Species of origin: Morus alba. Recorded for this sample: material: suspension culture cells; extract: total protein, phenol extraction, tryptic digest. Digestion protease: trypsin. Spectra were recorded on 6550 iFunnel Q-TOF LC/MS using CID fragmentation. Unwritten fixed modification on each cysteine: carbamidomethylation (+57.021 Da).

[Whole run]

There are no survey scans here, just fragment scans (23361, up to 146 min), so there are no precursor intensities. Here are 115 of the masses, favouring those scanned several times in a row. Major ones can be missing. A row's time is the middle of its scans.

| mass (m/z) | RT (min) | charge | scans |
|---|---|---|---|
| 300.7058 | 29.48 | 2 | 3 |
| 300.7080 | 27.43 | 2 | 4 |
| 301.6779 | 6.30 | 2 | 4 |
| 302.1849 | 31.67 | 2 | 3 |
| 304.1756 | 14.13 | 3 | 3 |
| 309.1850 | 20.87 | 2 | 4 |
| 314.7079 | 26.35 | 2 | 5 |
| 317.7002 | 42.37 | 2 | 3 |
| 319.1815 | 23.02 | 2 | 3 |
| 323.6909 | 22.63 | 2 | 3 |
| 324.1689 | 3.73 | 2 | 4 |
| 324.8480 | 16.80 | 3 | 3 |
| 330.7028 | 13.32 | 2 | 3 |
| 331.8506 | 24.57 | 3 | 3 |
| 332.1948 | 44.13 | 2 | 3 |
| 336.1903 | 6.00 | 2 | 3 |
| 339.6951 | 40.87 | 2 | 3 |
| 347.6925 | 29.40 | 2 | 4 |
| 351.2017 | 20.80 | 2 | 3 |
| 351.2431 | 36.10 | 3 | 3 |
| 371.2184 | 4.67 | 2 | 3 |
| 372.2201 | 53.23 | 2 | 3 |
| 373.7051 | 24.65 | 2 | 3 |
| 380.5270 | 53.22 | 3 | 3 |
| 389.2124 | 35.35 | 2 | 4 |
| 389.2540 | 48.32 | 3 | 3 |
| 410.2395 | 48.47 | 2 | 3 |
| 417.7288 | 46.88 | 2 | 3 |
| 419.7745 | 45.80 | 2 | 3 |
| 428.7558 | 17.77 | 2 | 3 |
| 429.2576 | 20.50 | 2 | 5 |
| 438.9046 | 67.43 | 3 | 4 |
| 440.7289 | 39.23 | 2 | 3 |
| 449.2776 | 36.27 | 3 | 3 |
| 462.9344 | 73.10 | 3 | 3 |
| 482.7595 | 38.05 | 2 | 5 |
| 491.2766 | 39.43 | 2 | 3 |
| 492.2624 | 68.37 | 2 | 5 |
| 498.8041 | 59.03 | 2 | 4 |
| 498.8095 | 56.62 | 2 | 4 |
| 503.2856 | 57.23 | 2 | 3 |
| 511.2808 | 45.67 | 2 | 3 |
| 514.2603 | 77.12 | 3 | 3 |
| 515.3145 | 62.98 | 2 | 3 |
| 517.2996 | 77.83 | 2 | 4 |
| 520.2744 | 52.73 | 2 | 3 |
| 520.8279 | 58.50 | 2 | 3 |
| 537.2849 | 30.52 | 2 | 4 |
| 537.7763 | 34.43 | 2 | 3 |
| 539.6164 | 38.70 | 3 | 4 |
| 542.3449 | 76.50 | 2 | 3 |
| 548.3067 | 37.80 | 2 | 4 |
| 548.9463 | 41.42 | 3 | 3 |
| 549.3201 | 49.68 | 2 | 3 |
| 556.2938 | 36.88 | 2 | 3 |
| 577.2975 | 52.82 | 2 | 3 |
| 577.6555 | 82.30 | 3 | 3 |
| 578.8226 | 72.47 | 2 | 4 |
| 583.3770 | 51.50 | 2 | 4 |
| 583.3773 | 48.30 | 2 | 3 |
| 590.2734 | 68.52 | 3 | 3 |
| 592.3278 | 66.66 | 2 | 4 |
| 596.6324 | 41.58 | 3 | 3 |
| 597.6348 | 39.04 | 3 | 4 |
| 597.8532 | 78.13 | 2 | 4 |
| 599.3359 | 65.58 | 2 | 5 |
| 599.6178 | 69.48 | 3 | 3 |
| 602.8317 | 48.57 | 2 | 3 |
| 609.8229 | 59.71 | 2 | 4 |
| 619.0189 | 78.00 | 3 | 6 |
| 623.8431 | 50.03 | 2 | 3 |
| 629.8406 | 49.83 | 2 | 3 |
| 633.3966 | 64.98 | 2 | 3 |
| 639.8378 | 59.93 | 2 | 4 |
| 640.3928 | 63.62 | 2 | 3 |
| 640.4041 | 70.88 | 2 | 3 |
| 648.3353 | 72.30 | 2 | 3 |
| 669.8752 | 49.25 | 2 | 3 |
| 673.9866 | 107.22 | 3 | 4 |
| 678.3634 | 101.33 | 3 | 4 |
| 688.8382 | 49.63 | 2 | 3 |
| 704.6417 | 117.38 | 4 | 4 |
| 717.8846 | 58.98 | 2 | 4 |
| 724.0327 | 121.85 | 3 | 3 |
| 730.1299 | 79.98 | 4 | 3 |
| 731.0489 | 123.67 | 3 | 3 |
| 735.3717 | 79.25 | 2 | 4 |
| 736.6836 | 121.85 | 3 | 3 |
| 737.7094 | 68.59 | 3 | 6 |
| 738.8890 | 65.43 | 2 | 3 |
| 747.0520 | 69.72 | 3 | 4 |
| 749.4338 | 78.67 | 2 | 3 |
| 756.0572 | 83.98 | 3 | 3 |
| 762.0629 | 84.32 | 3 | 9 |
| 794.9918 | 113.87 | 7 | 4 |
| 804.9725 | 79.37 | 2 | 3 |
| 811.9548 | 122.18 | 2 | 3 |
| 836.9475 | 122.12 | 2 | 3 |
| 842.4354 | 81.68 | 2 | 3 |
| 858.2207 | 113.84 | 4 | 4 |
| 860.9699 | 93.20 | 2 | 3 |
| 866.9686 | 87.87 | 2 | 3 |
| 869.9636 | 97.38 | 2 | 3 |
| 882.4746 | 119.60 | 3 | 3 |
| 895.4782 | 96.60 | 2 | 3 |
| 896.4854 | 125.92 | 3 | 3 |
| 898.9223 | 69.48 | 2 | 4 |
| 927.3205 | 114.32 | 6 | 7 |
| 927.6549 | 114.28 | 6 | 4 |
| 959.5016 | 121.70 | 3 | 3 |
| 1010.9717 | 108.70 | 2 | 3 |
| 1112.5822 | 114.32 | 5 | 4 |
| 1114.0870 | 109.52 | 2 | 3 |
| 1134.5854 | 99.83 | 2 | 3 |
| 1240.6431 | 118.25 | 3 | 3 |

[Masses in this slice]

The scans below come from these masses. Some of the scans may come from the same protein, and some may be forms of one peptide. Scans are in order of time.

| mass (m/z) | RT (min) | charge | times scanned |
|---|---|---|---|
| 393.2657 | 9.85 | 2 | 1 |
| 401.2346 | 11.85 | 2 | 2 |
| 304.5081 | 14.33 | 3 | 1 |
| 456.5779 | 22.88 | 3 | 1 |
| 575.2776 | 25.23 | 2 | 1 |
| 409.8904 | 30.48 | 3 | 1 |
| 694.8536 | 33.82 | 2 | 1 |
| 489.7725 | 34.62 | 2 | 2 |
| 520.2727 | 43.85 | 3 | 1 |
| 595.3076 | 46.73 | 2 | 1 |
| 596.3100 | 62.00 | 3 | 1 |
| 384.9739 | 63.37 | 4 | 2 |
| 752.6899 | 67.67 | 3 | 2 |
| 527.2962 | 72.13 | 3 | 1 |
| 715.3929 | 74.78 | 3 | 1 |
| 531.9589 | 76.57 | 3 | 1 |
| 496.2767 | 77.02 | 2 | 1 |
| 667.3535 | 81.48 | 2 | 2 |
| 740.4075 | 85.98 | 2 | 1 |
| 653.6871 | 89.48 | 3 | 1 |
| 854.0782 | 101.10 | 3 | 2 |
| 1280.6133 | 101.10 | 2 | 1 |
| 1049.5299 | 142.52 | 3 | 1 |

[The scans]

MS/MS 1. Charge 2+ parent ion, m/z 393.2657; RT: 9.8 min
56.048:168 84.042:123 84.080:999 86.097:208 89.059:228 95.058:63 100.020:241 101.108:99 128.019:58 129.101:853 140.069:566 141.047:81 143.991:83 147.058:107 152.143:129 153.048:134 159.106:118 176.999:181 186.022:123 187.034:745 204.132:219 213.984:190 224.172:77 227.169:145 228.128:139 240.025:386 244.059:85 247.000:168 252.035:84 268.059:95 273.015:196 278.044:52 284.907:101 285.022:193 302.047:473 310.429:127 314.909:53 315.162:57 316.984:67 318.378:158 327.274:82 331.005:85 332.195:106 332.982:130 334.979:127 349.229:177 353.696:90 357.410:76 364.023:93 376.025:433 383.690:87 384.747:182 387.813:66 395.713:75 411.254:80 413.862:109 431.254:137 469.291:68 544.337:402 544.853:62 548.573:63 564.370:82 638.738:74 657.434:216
First choice: KIIVQGK - 0.98
Protein: CBS domain-containing protein CBSX3 (L484_022685, W9R5S5, Morus notabilis)
Peak labels:
m/z 84.080: Imm-K-NH3
m/z 86.097: Imm-L/I
m/z 101.108: a1
m/z 129.101: y1-H2O
m/z 204.132: y2
m/z 224.172: b2-H2O
m/z 315.162: y3-NH3
m/z 327.274: a3
m/z 332.195: y3
m/z 384.747: p-NH3++
m/z 431.254: y4
m/z 544.337: y5
m/z 564.370: b5-H2O
m/z 657.434: y6

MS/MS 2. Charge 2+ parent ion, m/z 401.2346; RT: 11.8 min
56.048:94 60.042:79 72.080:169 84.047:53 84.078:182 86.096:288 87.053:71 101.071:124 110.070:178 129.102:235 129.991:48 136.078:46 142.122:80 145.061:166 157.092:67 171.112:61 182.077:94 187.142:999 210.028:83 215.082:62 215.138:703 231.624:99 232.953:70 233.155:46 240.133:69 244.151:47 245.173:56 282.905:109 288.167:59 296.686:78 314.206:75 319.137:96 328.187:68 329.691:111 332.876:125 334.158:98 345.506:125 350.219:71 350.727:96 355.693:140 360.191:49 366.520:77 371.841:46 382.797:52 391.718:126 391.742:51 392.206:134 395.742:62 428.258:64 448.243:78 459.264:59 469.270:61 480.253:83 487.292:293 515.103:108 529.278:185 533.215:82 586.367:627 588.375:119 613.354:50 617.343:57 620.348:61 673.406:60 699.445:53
First choice: unassigned

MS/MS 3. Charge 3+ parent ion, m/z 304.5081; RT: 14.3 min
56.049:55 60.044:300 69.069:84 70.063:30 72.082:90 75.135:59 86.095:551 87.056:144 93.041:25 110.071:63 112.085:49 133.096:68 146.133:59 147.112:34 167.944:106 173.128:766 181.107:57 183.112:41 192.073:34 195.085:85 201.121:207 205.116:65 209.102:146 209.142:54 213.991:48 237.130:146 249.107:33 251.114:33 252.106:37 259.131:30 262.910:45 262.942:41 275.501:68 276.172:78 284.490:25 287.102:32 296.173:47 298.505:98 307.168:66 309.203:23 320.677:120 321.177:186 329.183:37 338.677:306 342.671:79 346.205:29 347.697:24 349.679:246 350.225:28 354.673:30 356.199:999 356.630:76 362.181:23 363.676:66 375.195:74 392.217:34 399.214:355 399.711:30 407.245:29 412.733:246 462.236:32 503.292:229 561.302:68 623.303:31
First choice: SLAHGGLTR - 0.90
Protein: 40S ribosomal protein S12 (L484_003301, W9RC98, Morus notabilis)
Peak labels:
m/z 60.044: a1
m/z 86.095: Imm-L/I
m/z 110.071: Imm-H
m/z 173.128: a2
m/z 181.107: int. AH-CO
m/z 183.112: b2-H2O
m/z 195.085: int. HG
m/z 201.121: b2
m/z 205.116: b4++
m/z 209.102: int. AH
m/z 252.106: int. HGG
m/z 276.172: y2
m/z 298.505: p-H2O+++
m/z 320.677: y6++
m/z 329.183: int. GGLT
m/z 356.199: y7++
m/z 412.733: y8++
m/z 503.292: y5

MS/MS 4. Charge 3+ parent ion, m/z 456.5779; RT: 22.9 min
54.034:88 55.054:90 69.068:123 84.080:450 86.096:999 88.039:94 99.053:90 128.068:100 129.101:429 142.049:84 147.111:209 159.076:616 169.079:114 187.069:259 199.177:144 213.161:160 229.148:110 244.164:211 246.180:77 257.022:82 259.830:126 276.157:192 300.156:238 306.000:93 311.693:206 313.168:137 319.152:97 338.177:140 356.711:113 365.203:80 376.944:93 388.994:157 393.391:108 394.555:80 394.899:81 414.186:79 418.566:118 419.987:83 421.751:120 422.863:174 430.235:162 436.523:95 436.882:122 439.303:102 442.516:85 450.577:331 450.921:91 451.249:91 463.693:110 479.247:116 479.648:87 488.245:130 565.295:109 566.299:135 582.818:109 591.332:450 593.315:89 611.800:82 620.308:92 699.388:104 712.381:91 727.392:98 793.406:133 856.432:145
First choice: DALIKGEEHVEK - 0.99
Protein: Pectinesterase (L484_017990, W9R269, Morus notabilis)
Peak labels:
m/z 84.080: Imm-K-NH3
m/z 86.096: Imm-L/I
m/z 88.039: a1
m/z 129.101: y1-H2O
m/z 147.111: y1
m/z 159.076: a2
m/z 187.069: b2
m/z 276.157: y2
m/z 300.156: b3
m/z 414.186: y7++
m/z 450.577: p-H2O+++
m/z 488.245: b9-H2O++
m/z 582.818: y10-NH3++
m/z 591.332: y10++
m/z 727.392: b7
m/z 856.432: b8

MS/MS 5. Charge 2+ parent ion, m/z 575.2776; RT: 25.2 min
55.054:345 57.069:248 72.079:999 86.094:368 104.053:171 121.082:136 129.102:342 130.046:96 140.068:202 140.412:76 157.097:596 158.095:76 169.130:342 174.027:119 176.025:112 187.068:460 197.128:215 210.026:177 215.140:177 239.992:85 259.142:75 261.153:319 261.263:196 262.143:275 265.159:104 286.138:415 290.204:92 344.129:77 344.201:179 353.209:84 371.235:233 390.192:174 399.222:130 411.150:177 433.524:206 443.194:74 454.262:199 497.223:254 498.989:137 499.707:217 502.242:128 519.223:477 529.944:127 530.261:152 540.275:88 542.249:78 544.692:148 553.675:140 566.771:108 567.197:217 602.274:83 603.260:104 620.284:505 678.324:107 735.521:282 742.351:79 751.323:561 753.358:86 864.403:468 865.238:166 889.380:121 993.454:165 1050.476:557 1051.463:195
First choice: VGEIMTEENK - 0.99
Protein: CBS domain-containing protein CBSX3 (L484_022685, W9R5S5, Morus notabilis)
Peak labels:
m/z 72.079: Imm-V
m/z 86.094: Imm-L/I
m/z 104.053: Imm-M
m/z 129.102: a2
m/z 157.097: b2
m/z 187.068: int. GE
m/z 261.153: y2
m/z 286.138: b3
m/z 390.192: y3
m/z 399.222: b4
m/z 497.223: y8++
m/z 530.261: b5
m/z 566.771: p-NH3++
m/z 602.274: y5-H2O
m/z 603.260: y5-NH3
m/z 620.284: y5
m/z 742.351: b7-H2O
m/z 751.323: y6
m/z 864.403: y7
m/z 889.380: b8
m/z 993.454: y8
m/z 1050.476: y9

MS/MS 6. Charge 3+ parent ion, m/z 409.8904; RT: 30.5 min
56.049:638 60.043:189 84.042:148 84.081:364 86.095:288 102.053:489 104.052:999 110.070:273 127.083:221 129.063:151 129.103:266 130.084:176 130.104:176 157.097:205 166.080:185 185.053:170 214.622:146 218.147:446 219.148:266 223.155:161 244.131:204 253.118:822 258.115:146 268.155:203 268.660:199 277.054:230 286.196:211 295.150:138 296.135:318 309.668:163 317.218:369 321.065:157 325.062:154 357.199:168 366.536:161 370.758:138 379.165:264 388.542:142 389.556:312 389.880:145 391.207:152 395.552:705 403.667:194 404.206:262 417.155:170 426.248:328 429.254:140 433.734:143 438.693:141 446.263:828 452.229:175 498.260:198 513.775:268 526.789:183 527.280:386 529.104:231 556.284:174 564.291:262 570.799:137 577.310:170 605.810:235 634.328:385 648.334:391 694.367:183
First choice: SAHIK(+43.01)AMEVAK - 0.90
Protein: fructokinase (L484_003616, W9RP12, Morus notabilis)
Peak labels:
m/z 60.043: a1
m/z 84.081: Imm-K-NH3
m/z 86.095: Imm-L/I
m/z 102.053: Imm-E
m/z 104.052: Imm-M
m/z 110.070: Imm-H
m/z 129.103: y1-H2O
m/z 130.084: y1-NH3
m/z 218.147: y2
m/z 296.135: b3
m/z 317.218: y3
m/z 357.199: y9+++
m/z 391.207: b4-H2O
m/z 404.206: p-NH3+++
m/z 446.263: y4
m/z 526.789: y9-NH3++
m/z 577.310: y5
m/z 634.328: b6-NH3
m/z 648.334: y6

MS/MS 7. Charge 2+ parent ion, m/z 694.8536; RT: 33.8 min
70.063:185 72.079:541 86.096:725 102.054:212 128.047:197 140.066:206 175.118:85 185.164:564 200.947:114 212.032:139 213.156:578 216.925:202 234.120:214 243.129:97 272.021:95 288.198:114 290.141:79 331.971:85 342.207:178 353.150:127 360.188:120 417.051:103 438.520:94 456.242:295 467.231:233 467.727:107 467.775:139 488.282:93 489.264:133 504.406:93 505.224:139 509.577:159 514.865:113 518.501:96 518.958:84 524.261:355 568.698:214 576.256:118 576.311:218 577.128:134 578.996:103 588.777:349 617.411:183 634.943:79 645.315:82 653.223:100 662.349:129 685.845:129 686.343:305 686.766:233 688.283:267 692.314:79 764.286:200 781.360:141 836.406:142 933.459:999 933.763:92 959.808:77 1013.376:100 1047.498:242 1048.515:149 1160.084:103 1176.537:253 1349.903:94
First choice: VLENPSSSSEALR - 0.99
Protein: 26S proteasome non-ATPase regulatory subunit 11 (L484_020511, W9SB87, Morus notabilis)
Peak labels:
m/z 70.063: Imm-P
m/z 72.079: Imm-V
m/z 86.096: Imm-L/I
m/z 102.054: Imm-E
m/z 175.118: y1
m/z 185.164: a2
m/z 213.156: b2
m/z 288.198: y2
m/z 342.207: b3
m/z 456.242: b4
m/z 467.231: y9++
m/z 488.282: y4
m/z 524.261: y10++
m/z 588.777: y11++
m/z 645.315: y12++
m/z 662.349: y6
m/z 685.845: p-H2O++
m/z 686.343: p-NH3++
m/z 836.406: y8
m/z 933.459: y9
m/z 1047.498: y10
m/z 1176.537: y11

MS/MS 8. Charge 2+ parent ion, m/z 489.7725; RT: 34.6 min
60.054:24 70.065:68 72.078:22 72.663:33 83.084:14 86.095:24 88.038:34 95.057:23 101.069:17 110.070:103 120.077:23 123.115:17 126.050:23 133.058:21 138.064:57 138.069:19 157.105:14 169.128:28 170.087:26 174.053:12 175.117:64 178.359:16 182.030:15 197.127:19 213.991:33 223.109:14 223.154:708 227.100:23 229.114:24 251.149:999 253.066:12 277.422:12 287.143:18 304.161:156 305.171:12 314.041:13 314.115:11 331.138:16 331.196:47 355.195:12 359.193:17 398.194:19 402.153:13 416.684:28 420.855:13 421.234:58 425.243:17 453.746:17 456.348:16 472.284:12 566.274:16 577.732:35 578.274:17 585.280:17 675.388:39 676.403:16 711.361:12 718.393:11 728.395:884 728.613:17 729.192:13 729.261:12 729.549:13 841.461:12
First choice: HIPVIDER - 0.85
Protein: CBS domain-containing protein CBSX3 (L484_022685, W9R5S5, Morus notabilis)
Peak labels:
m/z 70.065: Imm-P
m/z 72.078: Imm-V
m/z 86.095: Imm-L/I
m/z 88.038: Imm-D
m/z 110.070: Imm-H
m/z 175.117: y1
m/z 197.127: int. PV
m/z 223.154: a2
m/z 251.149: b2
m/z 304.161: y2
m/z 421.234: y7++
m/z 675.388: b6
m/z 711.361: y6-NH3
m/z 728.395: y6

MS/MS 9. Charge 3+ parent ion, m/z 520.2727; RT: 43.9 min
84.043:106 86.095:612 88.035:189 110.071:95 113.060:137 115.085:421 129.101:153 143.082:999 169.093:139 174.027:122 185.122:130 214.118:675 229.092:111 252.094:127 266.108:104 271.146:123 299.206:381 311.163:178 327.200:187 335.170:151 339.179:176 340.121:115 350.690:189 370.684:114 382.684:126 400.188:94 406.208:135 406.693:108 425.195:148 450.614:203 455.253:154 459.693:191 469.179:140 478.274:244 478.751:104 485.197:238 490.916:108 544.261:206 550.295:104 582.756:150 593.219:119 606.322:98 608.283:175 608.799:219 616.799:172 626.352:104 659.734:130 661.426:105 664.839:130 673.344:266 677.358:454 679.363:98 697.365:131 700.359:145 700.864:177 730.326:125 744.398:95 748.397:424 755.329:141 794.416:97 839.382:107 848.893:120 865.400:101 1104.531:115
First choice: AAAIGANNQAAQSMLK - 0.99
Protein: Proteasome subunit alpha type (L484_017207, W9R3I6, Morus notabilis)
Peak labels:
m/z 84.043: Imm-Q-NH3
m/z 86.095: Imm-L/I
m/z 115.085: a2
m/z 129.101: y1-H2O
m/z 143.082: b2
m/z 214.118: b3
m/z 229.092: int. NN
m/z 299.206: a4
m/z 327.200: b4
m/z 339.179: y6++
m/z 455.253: b6
m/z 478.274: y4
m/z 544.261: y10-NH3++
m/z 606.322: y5
m/z 608.283: y12-NH3++
m/z 616.799: y12++
m/z 664.839: y13-NH3++
m/z 673.344: y13++
m/z 677.358: y6
m/z 700.359: y14-NH3++
m/z 700.864: y14-NH3++ isotope
m/z 744.398: y15++
m/z 748.397: y7
m/z 865.400: b10-NH3
m/z 1104.531: y10

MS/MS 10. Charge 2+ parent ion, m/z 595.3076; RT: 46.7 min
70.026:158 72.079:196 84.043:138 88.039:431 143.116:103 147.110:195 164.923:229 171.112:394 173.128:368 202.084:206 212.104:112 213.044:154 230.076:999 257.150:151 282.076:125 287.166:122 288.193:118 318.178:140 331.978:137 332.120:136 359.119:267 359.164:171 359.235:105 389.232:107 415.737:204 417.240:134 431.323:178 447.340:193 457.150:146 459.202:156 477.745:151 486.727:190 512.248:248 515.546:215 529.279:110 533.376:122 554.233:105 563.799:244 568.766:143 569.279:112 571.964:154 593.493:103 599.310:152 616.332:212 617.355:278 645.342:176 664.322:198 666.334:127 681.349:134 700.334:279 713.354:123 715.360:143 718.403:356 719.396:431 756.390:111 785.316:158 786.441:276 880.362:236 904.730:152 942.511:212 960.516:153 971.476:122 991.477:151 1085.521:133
First choice: NDELTVEELK - 0.90
Protein: anthranilate synthase (L484_019289, W9RRJ0, Morus notabilis)
Peak labels:
m/z 72.079: Imm-V
m/z 84.043: Imm-E-H2O
m/z 88.039: Imm-D
m/z 147.110: y1
m/z 202.084: a2
m/z 230.076: b2
m/z 359.119: b3
m/z 389.232: y3
m/z 529.279: y9-H2O++
m/z 617.355: y5
m/z 718.403: y6
m/z 942.511: y8-H2O
m/z 960.516: y8

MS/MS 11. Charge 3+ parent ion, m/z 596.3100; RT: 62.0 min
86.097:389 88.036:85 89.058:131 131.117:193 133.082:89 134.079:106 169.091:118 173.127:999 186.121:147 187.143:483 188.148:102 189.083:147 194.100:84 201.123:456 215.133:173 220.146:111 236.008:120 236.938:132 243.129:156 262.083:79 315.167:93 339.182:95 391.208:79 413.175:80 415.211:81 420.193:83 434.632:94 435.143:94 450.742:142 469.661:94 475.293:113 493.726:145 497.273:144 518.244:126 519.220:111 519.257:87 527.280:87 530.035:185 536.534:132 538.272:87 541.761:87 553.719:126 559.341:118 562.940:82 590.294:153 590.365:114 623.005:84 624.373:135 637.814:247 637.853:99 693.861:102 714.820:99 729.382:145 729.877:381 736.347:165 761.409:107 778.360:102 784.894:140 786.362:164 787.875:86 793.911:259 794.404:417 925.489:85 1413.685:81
First choice: SIEAIGYQVGHQLSER - 0.90
Protein: Trafficking protein particle complex subunit 6B (L484_010225, W9RSS2, Morus notabilis)
Peak labels:
m/z 86.097: Imm-L/I
m/z 173.127: a2
m/z 201.123: b2
m/z 527.280: y9++
m/z 590.294: p-H2O+++
m/z 693.861: y12++
m/z 729.382: y13++
m/z 784.894: y14-H2O++
m/z 793.911: y14++
m/z 925.489: y8

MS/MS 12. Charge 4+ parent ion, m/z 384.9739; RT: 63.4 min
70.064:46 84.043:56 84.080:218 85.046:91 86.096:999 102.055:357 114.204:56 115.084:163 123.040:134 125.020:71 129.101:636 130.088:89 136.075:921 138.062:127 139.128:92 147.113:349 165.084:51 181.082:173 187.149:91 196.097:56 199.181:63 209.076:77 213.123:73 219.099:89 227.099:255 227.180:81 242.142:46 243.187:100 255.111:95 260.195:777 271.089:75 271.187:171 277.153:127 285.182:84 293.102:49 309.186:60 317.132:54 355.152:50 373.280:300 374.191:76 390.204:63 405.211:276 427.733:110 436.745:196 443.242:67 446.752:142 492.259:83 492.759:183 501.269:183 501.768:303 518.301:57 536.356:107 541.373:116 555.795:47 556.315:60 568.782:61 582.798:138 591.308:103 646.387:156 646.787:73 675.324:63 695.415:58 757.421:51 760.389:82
First choice: KFELKPEEYILK - 0.99
Protein: Aspartic proteinase (L484_008067, W9RRG4, Morus notabilis)
Peak labels:
m/z 70.064: Imm-P
m/z 84.043: Imm-E-H2O
m/z 84.080: Imm-K-NH3
m/z 86.096: Imm-L/I
m/z 102.055: Imm-E
m/z 129.101: y1-H2O
m/z 130.088: y1-NH3
m/z 136.075: Imm-Y
m/z 147.113: y1
m/z 260.195: y2
m/z 277.153: int. YI
m/z 373.280: y3
m/z 405.211: b3
m/z 436.745: b7++
m/z 492.259: b8-H2O++
m/z 492.759: b8-NH3++
m/z 501.269: b8++
m/z 518.301: b4
m/z 582.798: b9++
m/z 646.387: b5

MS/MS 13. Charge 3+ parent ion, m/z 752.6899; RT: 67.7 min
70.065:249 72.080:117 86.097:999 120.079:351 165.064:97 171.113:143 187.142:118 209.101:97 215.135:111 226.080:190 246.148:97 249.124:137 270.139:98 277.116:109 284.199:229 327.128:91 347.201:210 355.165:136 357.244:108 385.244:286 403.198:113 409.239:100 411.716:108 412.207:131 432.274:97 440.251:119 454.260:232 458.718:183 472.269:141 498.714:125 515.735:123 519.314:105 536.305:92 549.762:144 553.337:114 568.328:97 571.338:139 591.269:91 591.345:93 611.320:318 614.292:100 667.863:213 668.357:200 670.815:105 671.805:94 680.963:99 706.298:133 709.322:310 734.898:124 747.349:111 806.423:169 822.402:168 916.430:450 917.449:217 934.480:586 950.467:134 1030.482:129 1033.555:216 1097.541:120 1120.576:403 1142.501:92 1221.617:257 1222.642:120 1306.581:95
First choice: AHAESVNLQFENPLDEDTAR - 0.99
Protein: aspartate-semialdehyde dehydrogenase (L484_005522, W9R0S2, Morus notabilis)
Peak labels:
m/z 70.065: Imm-P
m/z 72.080: Imm-V
m/z 86.097: Imm-L/I
m/z 120.079: Imm-F
m/z 209.101: b2
m/z 347.201: y3
m/z 355.165: b7++
m/z 403.198: b8-NH3++
m/z 458.718: y8++
m/z 515.735: y9++
m/z 591.269: y5
m/z 670.815: b12++
m/z 706.298: y6
m/z 709.322: b7
m/z 822.402: b8
m/z 916.430: y8
m/z 950.467: b9
m/z 1030.482: y9
m/z 1097.541: b10
m/z 1142.501: y10-NH3
m/z 1306.581: y11
Looks chimeric with: GLITSVQDTASSVVK [z=2] - b2 171.113, b4 385.244, y5 519.314, b6 571.338, y8 806.423, y9 934.480, y11 1120.576, y12 1221.617

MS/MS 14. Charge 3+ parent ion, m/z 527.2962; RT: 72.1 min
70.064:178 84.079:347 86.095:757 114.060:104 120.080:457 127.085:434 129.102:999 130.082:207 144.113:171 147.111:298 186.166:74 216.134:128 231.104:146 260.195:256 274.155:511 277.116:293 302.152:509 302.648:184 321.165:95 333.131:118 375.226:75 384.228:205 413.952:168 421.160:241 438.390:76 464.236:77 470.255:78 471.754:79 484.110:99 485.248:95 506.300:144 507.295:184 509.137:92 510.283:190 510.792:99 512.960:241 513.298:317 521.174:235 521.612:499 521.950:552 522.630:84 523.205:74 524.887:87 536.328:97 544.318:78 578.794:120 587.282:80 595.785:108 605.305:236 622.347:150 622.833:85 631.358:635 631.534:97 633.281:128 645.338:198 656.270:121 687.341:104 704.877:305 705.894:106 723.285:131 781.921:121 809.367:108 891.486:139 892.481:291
First choice: K(+43.01)FELKPEEYILK - 0.90
Protein: Aspartic proteinase (L484_008067, W9RRG4, Morus notabilis)
Peak labels:
m/z 70.064: Imm-P
m/z 84.079: Imm-K-NH3
m/z 86.095: Imm-L/I
m/z 120.080: Imm-F
m/z 129.102: y1-H2O
m/z 144.113: a1
m/z 147.111: y1
m/z 260.195: y2
m/z 302.152: b2-NH3
m/z 470.255: y11+++
m/z 510.283: y8++
m/z 521.612: p-NH3+++
m/z 521.950: p-NH3+++ isotope
m/z 595.785: b9-NH3++
m/z 622.347: y10-H2O++
m/z 622.833: y10-NH3++
m/z 631.358: y10++
m/z 704.877: y11++
m/z 891.486: y7

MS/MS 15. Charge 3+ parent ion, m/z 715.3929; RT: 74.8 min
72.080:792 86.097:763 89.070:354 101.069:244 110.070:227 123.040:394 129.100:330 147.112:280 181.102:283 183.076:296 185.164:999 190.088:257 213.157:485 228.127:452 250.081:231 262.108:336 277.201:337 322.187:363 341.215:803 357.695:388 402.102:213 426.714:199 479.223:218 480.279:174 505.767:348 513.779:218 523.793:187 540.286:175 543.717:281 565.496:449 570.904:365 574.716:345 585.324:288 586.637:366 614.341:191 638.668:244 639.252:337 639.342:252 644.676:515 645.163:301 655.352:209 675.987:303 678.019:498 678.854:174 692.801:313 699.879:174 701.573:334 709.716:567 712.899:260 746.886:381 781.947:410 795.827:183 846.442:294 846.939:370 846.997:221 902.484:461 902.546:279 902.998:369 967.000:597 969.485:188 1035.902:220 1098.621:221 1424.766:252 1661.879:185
First choice: unassigned

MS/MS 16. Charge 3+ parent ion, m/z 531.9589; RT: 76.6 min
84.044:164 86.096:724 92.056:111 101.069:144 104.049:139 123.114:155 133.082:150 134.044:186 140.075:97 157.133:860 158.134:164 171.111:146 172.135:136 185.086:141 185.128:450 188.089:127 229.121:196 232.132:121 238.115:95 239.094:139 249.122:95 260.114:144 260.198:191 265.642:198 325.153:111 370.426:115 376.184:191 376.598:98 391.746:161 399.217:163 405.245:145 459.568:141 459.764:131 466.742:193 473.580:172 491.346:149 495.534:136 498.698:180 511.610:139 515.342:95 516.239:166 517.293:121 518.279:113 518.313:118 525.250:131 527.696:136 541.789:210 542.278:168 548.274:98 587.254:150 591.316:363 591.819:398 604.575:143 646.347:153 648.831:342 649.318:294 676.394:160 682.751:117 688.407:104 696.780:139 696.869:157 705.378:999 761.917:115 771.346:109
First choice: none found

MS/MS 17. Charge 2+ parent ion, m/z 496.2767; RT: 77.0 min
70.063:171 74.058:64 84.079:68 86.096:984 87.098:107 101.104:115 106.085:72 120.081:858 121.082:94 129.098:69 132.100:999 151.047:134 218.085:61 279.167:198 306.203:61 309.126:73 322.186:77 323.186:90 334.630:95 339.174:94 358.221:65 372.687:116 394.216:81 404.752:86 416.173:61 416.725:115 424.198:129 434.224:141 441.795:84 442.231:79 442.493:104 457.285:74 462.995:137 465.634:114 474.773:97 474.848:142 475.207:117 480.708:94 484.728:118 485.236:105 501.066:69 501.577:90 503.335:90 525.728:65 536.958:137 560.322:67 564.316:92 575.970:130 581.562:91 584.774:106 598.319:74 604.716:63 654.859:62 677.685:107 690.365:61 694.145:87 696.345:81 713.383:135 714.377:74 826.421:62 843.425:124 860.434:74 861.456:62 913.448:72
First choice: unknown

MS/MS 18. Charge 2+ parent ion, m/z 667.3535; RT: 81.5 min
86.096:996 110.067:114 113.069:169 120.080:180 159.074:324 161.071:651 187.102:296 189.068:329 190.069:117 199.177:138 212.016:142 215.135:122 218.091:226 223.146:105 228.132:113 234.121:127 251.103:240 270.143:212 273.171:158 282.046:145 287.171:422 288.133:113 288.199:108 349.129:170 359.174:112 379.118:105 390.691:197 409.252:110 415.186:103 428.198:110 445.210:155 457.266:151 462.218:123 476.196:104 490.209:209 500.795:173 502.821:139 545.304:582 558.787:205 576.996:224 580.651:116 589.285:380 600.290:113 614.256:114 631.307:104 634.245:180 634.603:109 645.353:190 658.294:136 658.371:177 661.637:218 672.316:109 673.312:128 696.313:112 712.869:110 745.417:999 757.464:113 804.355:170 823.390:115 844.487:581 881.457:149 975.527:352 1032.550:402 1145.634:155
First choice: GMIGMVSIGDVVR - 0.99
Protein: CBS domain-containing protein CBSX3 (L484_022685, W9R5S5, Morus notabilis)
Peak labels:
m/z 86.096: Imm-L/I
m/z 161.071: a2
m/z 189.068: b2
m/z 359.174: b4
m/z 462.218: a5
m/z 490.209: b5
m/z 545.304: y5
m/z 589.285: b6
m/z 745.417: y7
m/z 844.487: y8
m/z 975.527: y9
m/z 1032.550: y10
m/z 1145.634: y11

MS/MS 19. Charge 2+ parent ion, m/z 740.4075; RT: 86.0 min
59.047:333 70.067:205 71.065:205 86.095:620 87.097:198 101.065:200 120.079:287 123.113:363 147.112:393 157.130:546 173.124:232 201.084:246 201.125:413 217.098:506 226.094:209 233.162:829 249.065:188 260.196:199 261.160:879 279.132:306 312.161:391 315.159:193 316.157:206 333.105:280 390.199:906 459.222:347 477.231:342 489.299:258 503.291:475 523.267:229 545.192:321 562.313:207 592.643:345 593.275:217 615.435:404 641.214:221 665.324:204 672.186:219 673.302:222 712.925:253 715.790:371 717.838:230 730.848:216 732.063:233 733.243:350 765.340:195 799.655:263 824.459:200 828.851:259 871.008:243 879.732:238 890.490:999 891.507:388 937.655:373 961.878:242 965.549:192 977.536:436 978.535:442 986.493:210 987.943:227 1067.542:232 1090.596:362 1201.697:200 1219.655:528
First choice: IFELSPQEYILK - 0.99
Protein: a variant or close relative of Aspartic proteinase (L484_008067, W9RRG4, Morus notabilis)
Peak labels:
m/z 70.067: Imm-P
m/z 86.095: Imm-L/I
m/z 120.079: Imm-F
m/z 147.112: y1
m/z 233.162: a2
m/z 260.196: y2
m/z 261.160: b2
m/z 390.199: b3
m/z 477.231: int. FELS
m/z 503.291: b4
m/z 890.490: y7
m/z 977.536: y8
m/z 978.535: y8 isotope
m/z 1090.596: y9
m/z 1219.655: y10

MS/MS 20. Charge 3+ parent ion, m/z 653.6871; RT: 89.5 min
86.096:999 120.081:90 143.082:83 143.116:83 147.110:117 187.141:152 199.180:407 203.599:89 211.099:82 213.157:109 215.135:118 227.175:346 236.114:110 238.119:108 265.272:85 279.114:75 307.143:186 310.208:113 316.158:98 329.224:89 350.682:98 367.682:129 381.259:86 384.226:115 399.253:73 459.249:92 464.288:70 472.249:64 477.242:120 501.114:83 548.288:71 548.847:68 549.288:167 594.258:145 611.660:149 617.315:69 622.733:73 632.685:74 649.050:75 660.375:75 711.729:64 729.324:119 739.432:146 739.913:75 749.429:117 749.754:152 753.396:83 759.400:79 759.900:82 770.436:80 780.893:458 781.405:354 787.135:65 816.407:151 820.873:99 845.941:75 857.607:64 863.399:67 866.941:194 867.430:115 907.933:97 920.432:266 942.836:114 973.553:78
First choice: no reliable match

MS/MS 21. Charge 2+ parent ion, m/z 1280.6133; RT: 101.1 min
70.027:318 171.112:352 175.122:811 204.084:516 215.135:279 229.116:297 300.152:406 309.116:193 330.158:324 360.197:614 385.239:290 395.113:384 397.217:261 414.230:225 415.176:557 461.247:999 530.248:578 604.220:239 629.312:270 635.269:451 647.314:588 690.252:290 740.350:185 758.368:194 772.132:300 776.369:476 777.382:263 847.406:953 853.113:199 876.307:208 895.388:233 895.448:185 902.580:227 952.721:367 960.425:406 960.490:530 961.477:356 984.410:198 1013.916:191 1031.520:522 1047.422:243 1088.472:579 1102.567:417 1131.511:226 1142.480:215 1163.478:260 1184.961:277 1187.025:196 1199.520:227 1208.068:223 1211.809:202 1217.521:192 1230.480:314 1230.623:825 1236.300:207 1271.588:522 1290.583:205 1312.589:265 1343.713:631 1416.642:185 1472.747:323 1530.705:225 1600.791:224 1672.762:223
First choice: AVELDTESDGAEIQAALAEWTGQR - 0.99
Protein: Glutaredoxin (L484_020532, W9SBA6, Morus notabilis)
Peak labels:
m/z 171.112: b2
m/z 175.122: y1
m/z 229.116: int. VE
m/z 300.152: b3
m/z 360.197: y3
m/z 461.247: y4
m/z 629.312: b6
m/z 647.314: y5
m/z 740.350: b7-H2O
m/z 758.368: b7
m/z 776.369: y6
m/z 847.406: y7
m/z 960.425: b9
m/z 960.490: y8
m/z 1031.520: y9
m/z 1088.472: b11
m/z 1102.567: y10
m/z 1187.025: y22-NH3++
m/z 1199.520: b12-H2O
m/z 1217.521: b12
m/z 1230.623: y11
m/z 1271.588: p-H2O++
m/z 1312.589: b13-H2O
m/z 1343.713: y12
m/z 1472.747: y13
m/z 1600.791: y15

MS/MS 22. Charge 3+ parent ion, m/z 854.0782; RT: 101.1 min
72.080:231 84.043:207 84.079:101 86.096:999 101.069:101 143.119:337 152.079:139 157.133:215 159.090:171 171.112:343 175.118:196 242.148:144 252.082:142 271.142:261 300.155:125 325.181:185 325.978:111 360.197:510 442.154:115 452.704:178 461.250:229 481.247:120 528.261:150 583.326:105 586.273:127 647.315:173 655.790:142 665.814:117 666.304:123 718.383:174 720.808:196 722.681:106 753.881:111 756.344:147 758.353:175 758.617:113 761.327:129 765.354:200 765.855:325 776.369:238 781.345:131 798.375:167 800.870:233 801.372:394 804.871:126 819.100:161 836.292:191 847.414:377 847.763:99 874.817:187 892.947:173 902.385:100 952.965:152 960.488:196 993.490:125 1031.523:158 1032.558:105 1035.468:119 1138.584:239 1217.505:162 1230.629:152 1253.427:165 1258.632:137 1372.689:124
Same neutral mass as scan 21, in a different charge state and at about the same time. Recurring here: that scan's y3, y4, y5, y6, y7, y8, y9 and y11.
First choice: AVELDTESDGAEIQAALAEWTGQR - 0.99
Protein: Glutaredoxin (L484_020532, W9SBA6, Morus notabilis)
Peak labels:
m/z 72.080: Imm-V
m/z 84.043: Imm-E-H2O
m/z 86.096: Imm-L/I
m/z 101.069: Imm-Q
m/z 143.119: a2
m/z 159.090: Imm-W
m/z 171.112: b2
m/z 175.118: y1
m/z 242.148: int. IQ
m/z 271.142: int. QAA
m/z 300.155: b3
m/z 360.197: y3
m/z 461.250: y4
m/z 528.261: b5
m/z 647.315: y5
m/z 758.353: b7
m/z 776.369: y6
m/z 847.414: y7
m/z 892.947: y17-H2O++
m/z 960.488: y8
m/z 1031.523: y9
m/z 1217.505: b12
m/z 1230.629: y11

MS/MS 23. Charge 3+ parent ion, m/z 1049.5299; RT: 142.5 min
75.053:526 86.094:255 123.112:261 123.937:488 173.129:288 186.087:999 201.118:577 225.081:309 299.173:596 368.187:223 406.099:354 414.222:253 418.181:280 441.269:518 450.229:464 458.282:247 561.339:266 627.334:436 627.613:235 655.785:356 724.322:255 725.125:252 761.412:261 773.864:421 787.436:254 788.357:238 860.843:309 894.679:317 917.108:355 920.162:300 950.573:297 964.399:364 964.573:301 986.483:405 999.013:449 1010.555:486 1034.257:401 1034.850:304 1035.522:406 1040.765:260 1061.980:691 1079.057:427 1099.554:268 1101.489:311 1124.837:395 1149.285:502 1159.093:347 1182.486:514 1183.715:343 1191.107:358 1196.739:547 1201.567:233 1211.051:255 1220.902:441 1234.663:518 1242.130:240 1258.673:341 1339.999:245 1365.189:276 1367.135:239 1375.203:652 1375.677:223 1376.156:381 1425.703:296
First choice: no confident match

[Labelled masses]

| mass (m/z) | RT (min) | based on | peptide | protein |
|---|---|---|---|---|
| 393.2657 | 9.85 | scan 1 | KIIVQGK | CBS domain-containing protein CBSX3 (W9R5S5) |
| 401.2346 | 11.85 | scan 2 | unknown | - |
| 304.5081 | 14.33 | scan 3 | SLAHGGLTR | 40S ribosomal protein S12 (W9RC98) |
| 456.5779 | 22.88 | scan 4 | DALIKGEEHVEK | Pectinesterase (W9R269) |
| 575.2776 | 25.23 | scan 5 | VGEIMTEENK | CBS domain-containing protein CBSX3 (W9R5S5) |
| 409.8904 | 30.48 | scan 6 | SAHIK(+43.01)AMEVAK | fructokinase (W9RP12) |
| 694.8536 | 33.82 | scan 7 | VLENPSSSSEALR | 26S proteasome non-ATPase regulatory subunit 11 (W9SB87) |
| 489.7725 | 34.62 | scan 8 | HIPVIDER | CBS domain-containing protein CBSX3 (W9R5S5) |
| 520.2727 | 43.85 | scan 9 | AAAIGANNQAAQSMLK | Proteasome subunit alpha type (W9R3I6) |
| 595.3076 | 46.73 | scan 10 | NDELTVEELK | anthranilate synthase (W9RRJ0) |
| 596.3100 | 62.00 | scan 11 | SIEAIGYQVGHQLSER | Trafficking protein particle complex subunit 6B (W9RSS2) |
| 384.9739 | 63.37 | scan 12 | KFELKPEEYILK | Aspartic proteinase (W9RRG4) |
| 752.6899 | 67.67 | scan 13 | AHAESVNLQFENPLDEDTAR | aspartate-semialdehyde dehydrogenase (W9R0S2) |
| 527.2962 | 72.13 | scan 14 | K(+43.01)FELKPEEYILK | Aspartic proteinase (W9RRG4) |
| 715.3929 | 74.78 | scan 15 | unknown | - |
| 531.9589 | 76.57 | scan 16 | unknown | - |
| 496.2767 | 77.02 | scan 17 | unknown | - |
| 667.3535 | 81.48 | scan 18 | GMIGMVSIGDVVR | CBS domain-containing protein CBSX3 (W9R5S5) |
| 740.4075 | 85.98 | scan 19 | IFELSPQEYILK | a variant or close relative of Aspartic proteinase (W9RRG4) |
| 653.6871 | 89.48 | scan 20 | unknown | - |
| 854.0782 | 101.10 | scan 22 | AVELDTESDGAEIQAALAEWTGQR | Glutaredoxin (W9SBA6) |
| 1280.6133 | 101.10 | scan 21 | AVELDTESDGAEIQAALAEWTGQR | Glutaredoxin (W9SBA6) |
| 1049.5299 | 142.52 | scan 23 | unknown | - |

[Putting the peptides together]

- Scans 1, 5, 8 and 18: 4 peptides of CBS domain-containing protein CBSX3 (L484_022685, W9R5S5, Morus notabilis). These scans cover residues 118-124, 131-140 and 164-184 of its 474 residues.
- Scans 12, 14 and 19: 2 peptides of Aspartic proteinase (L484_008067, W9RRG4, Morus notabilis) or of its close relatives.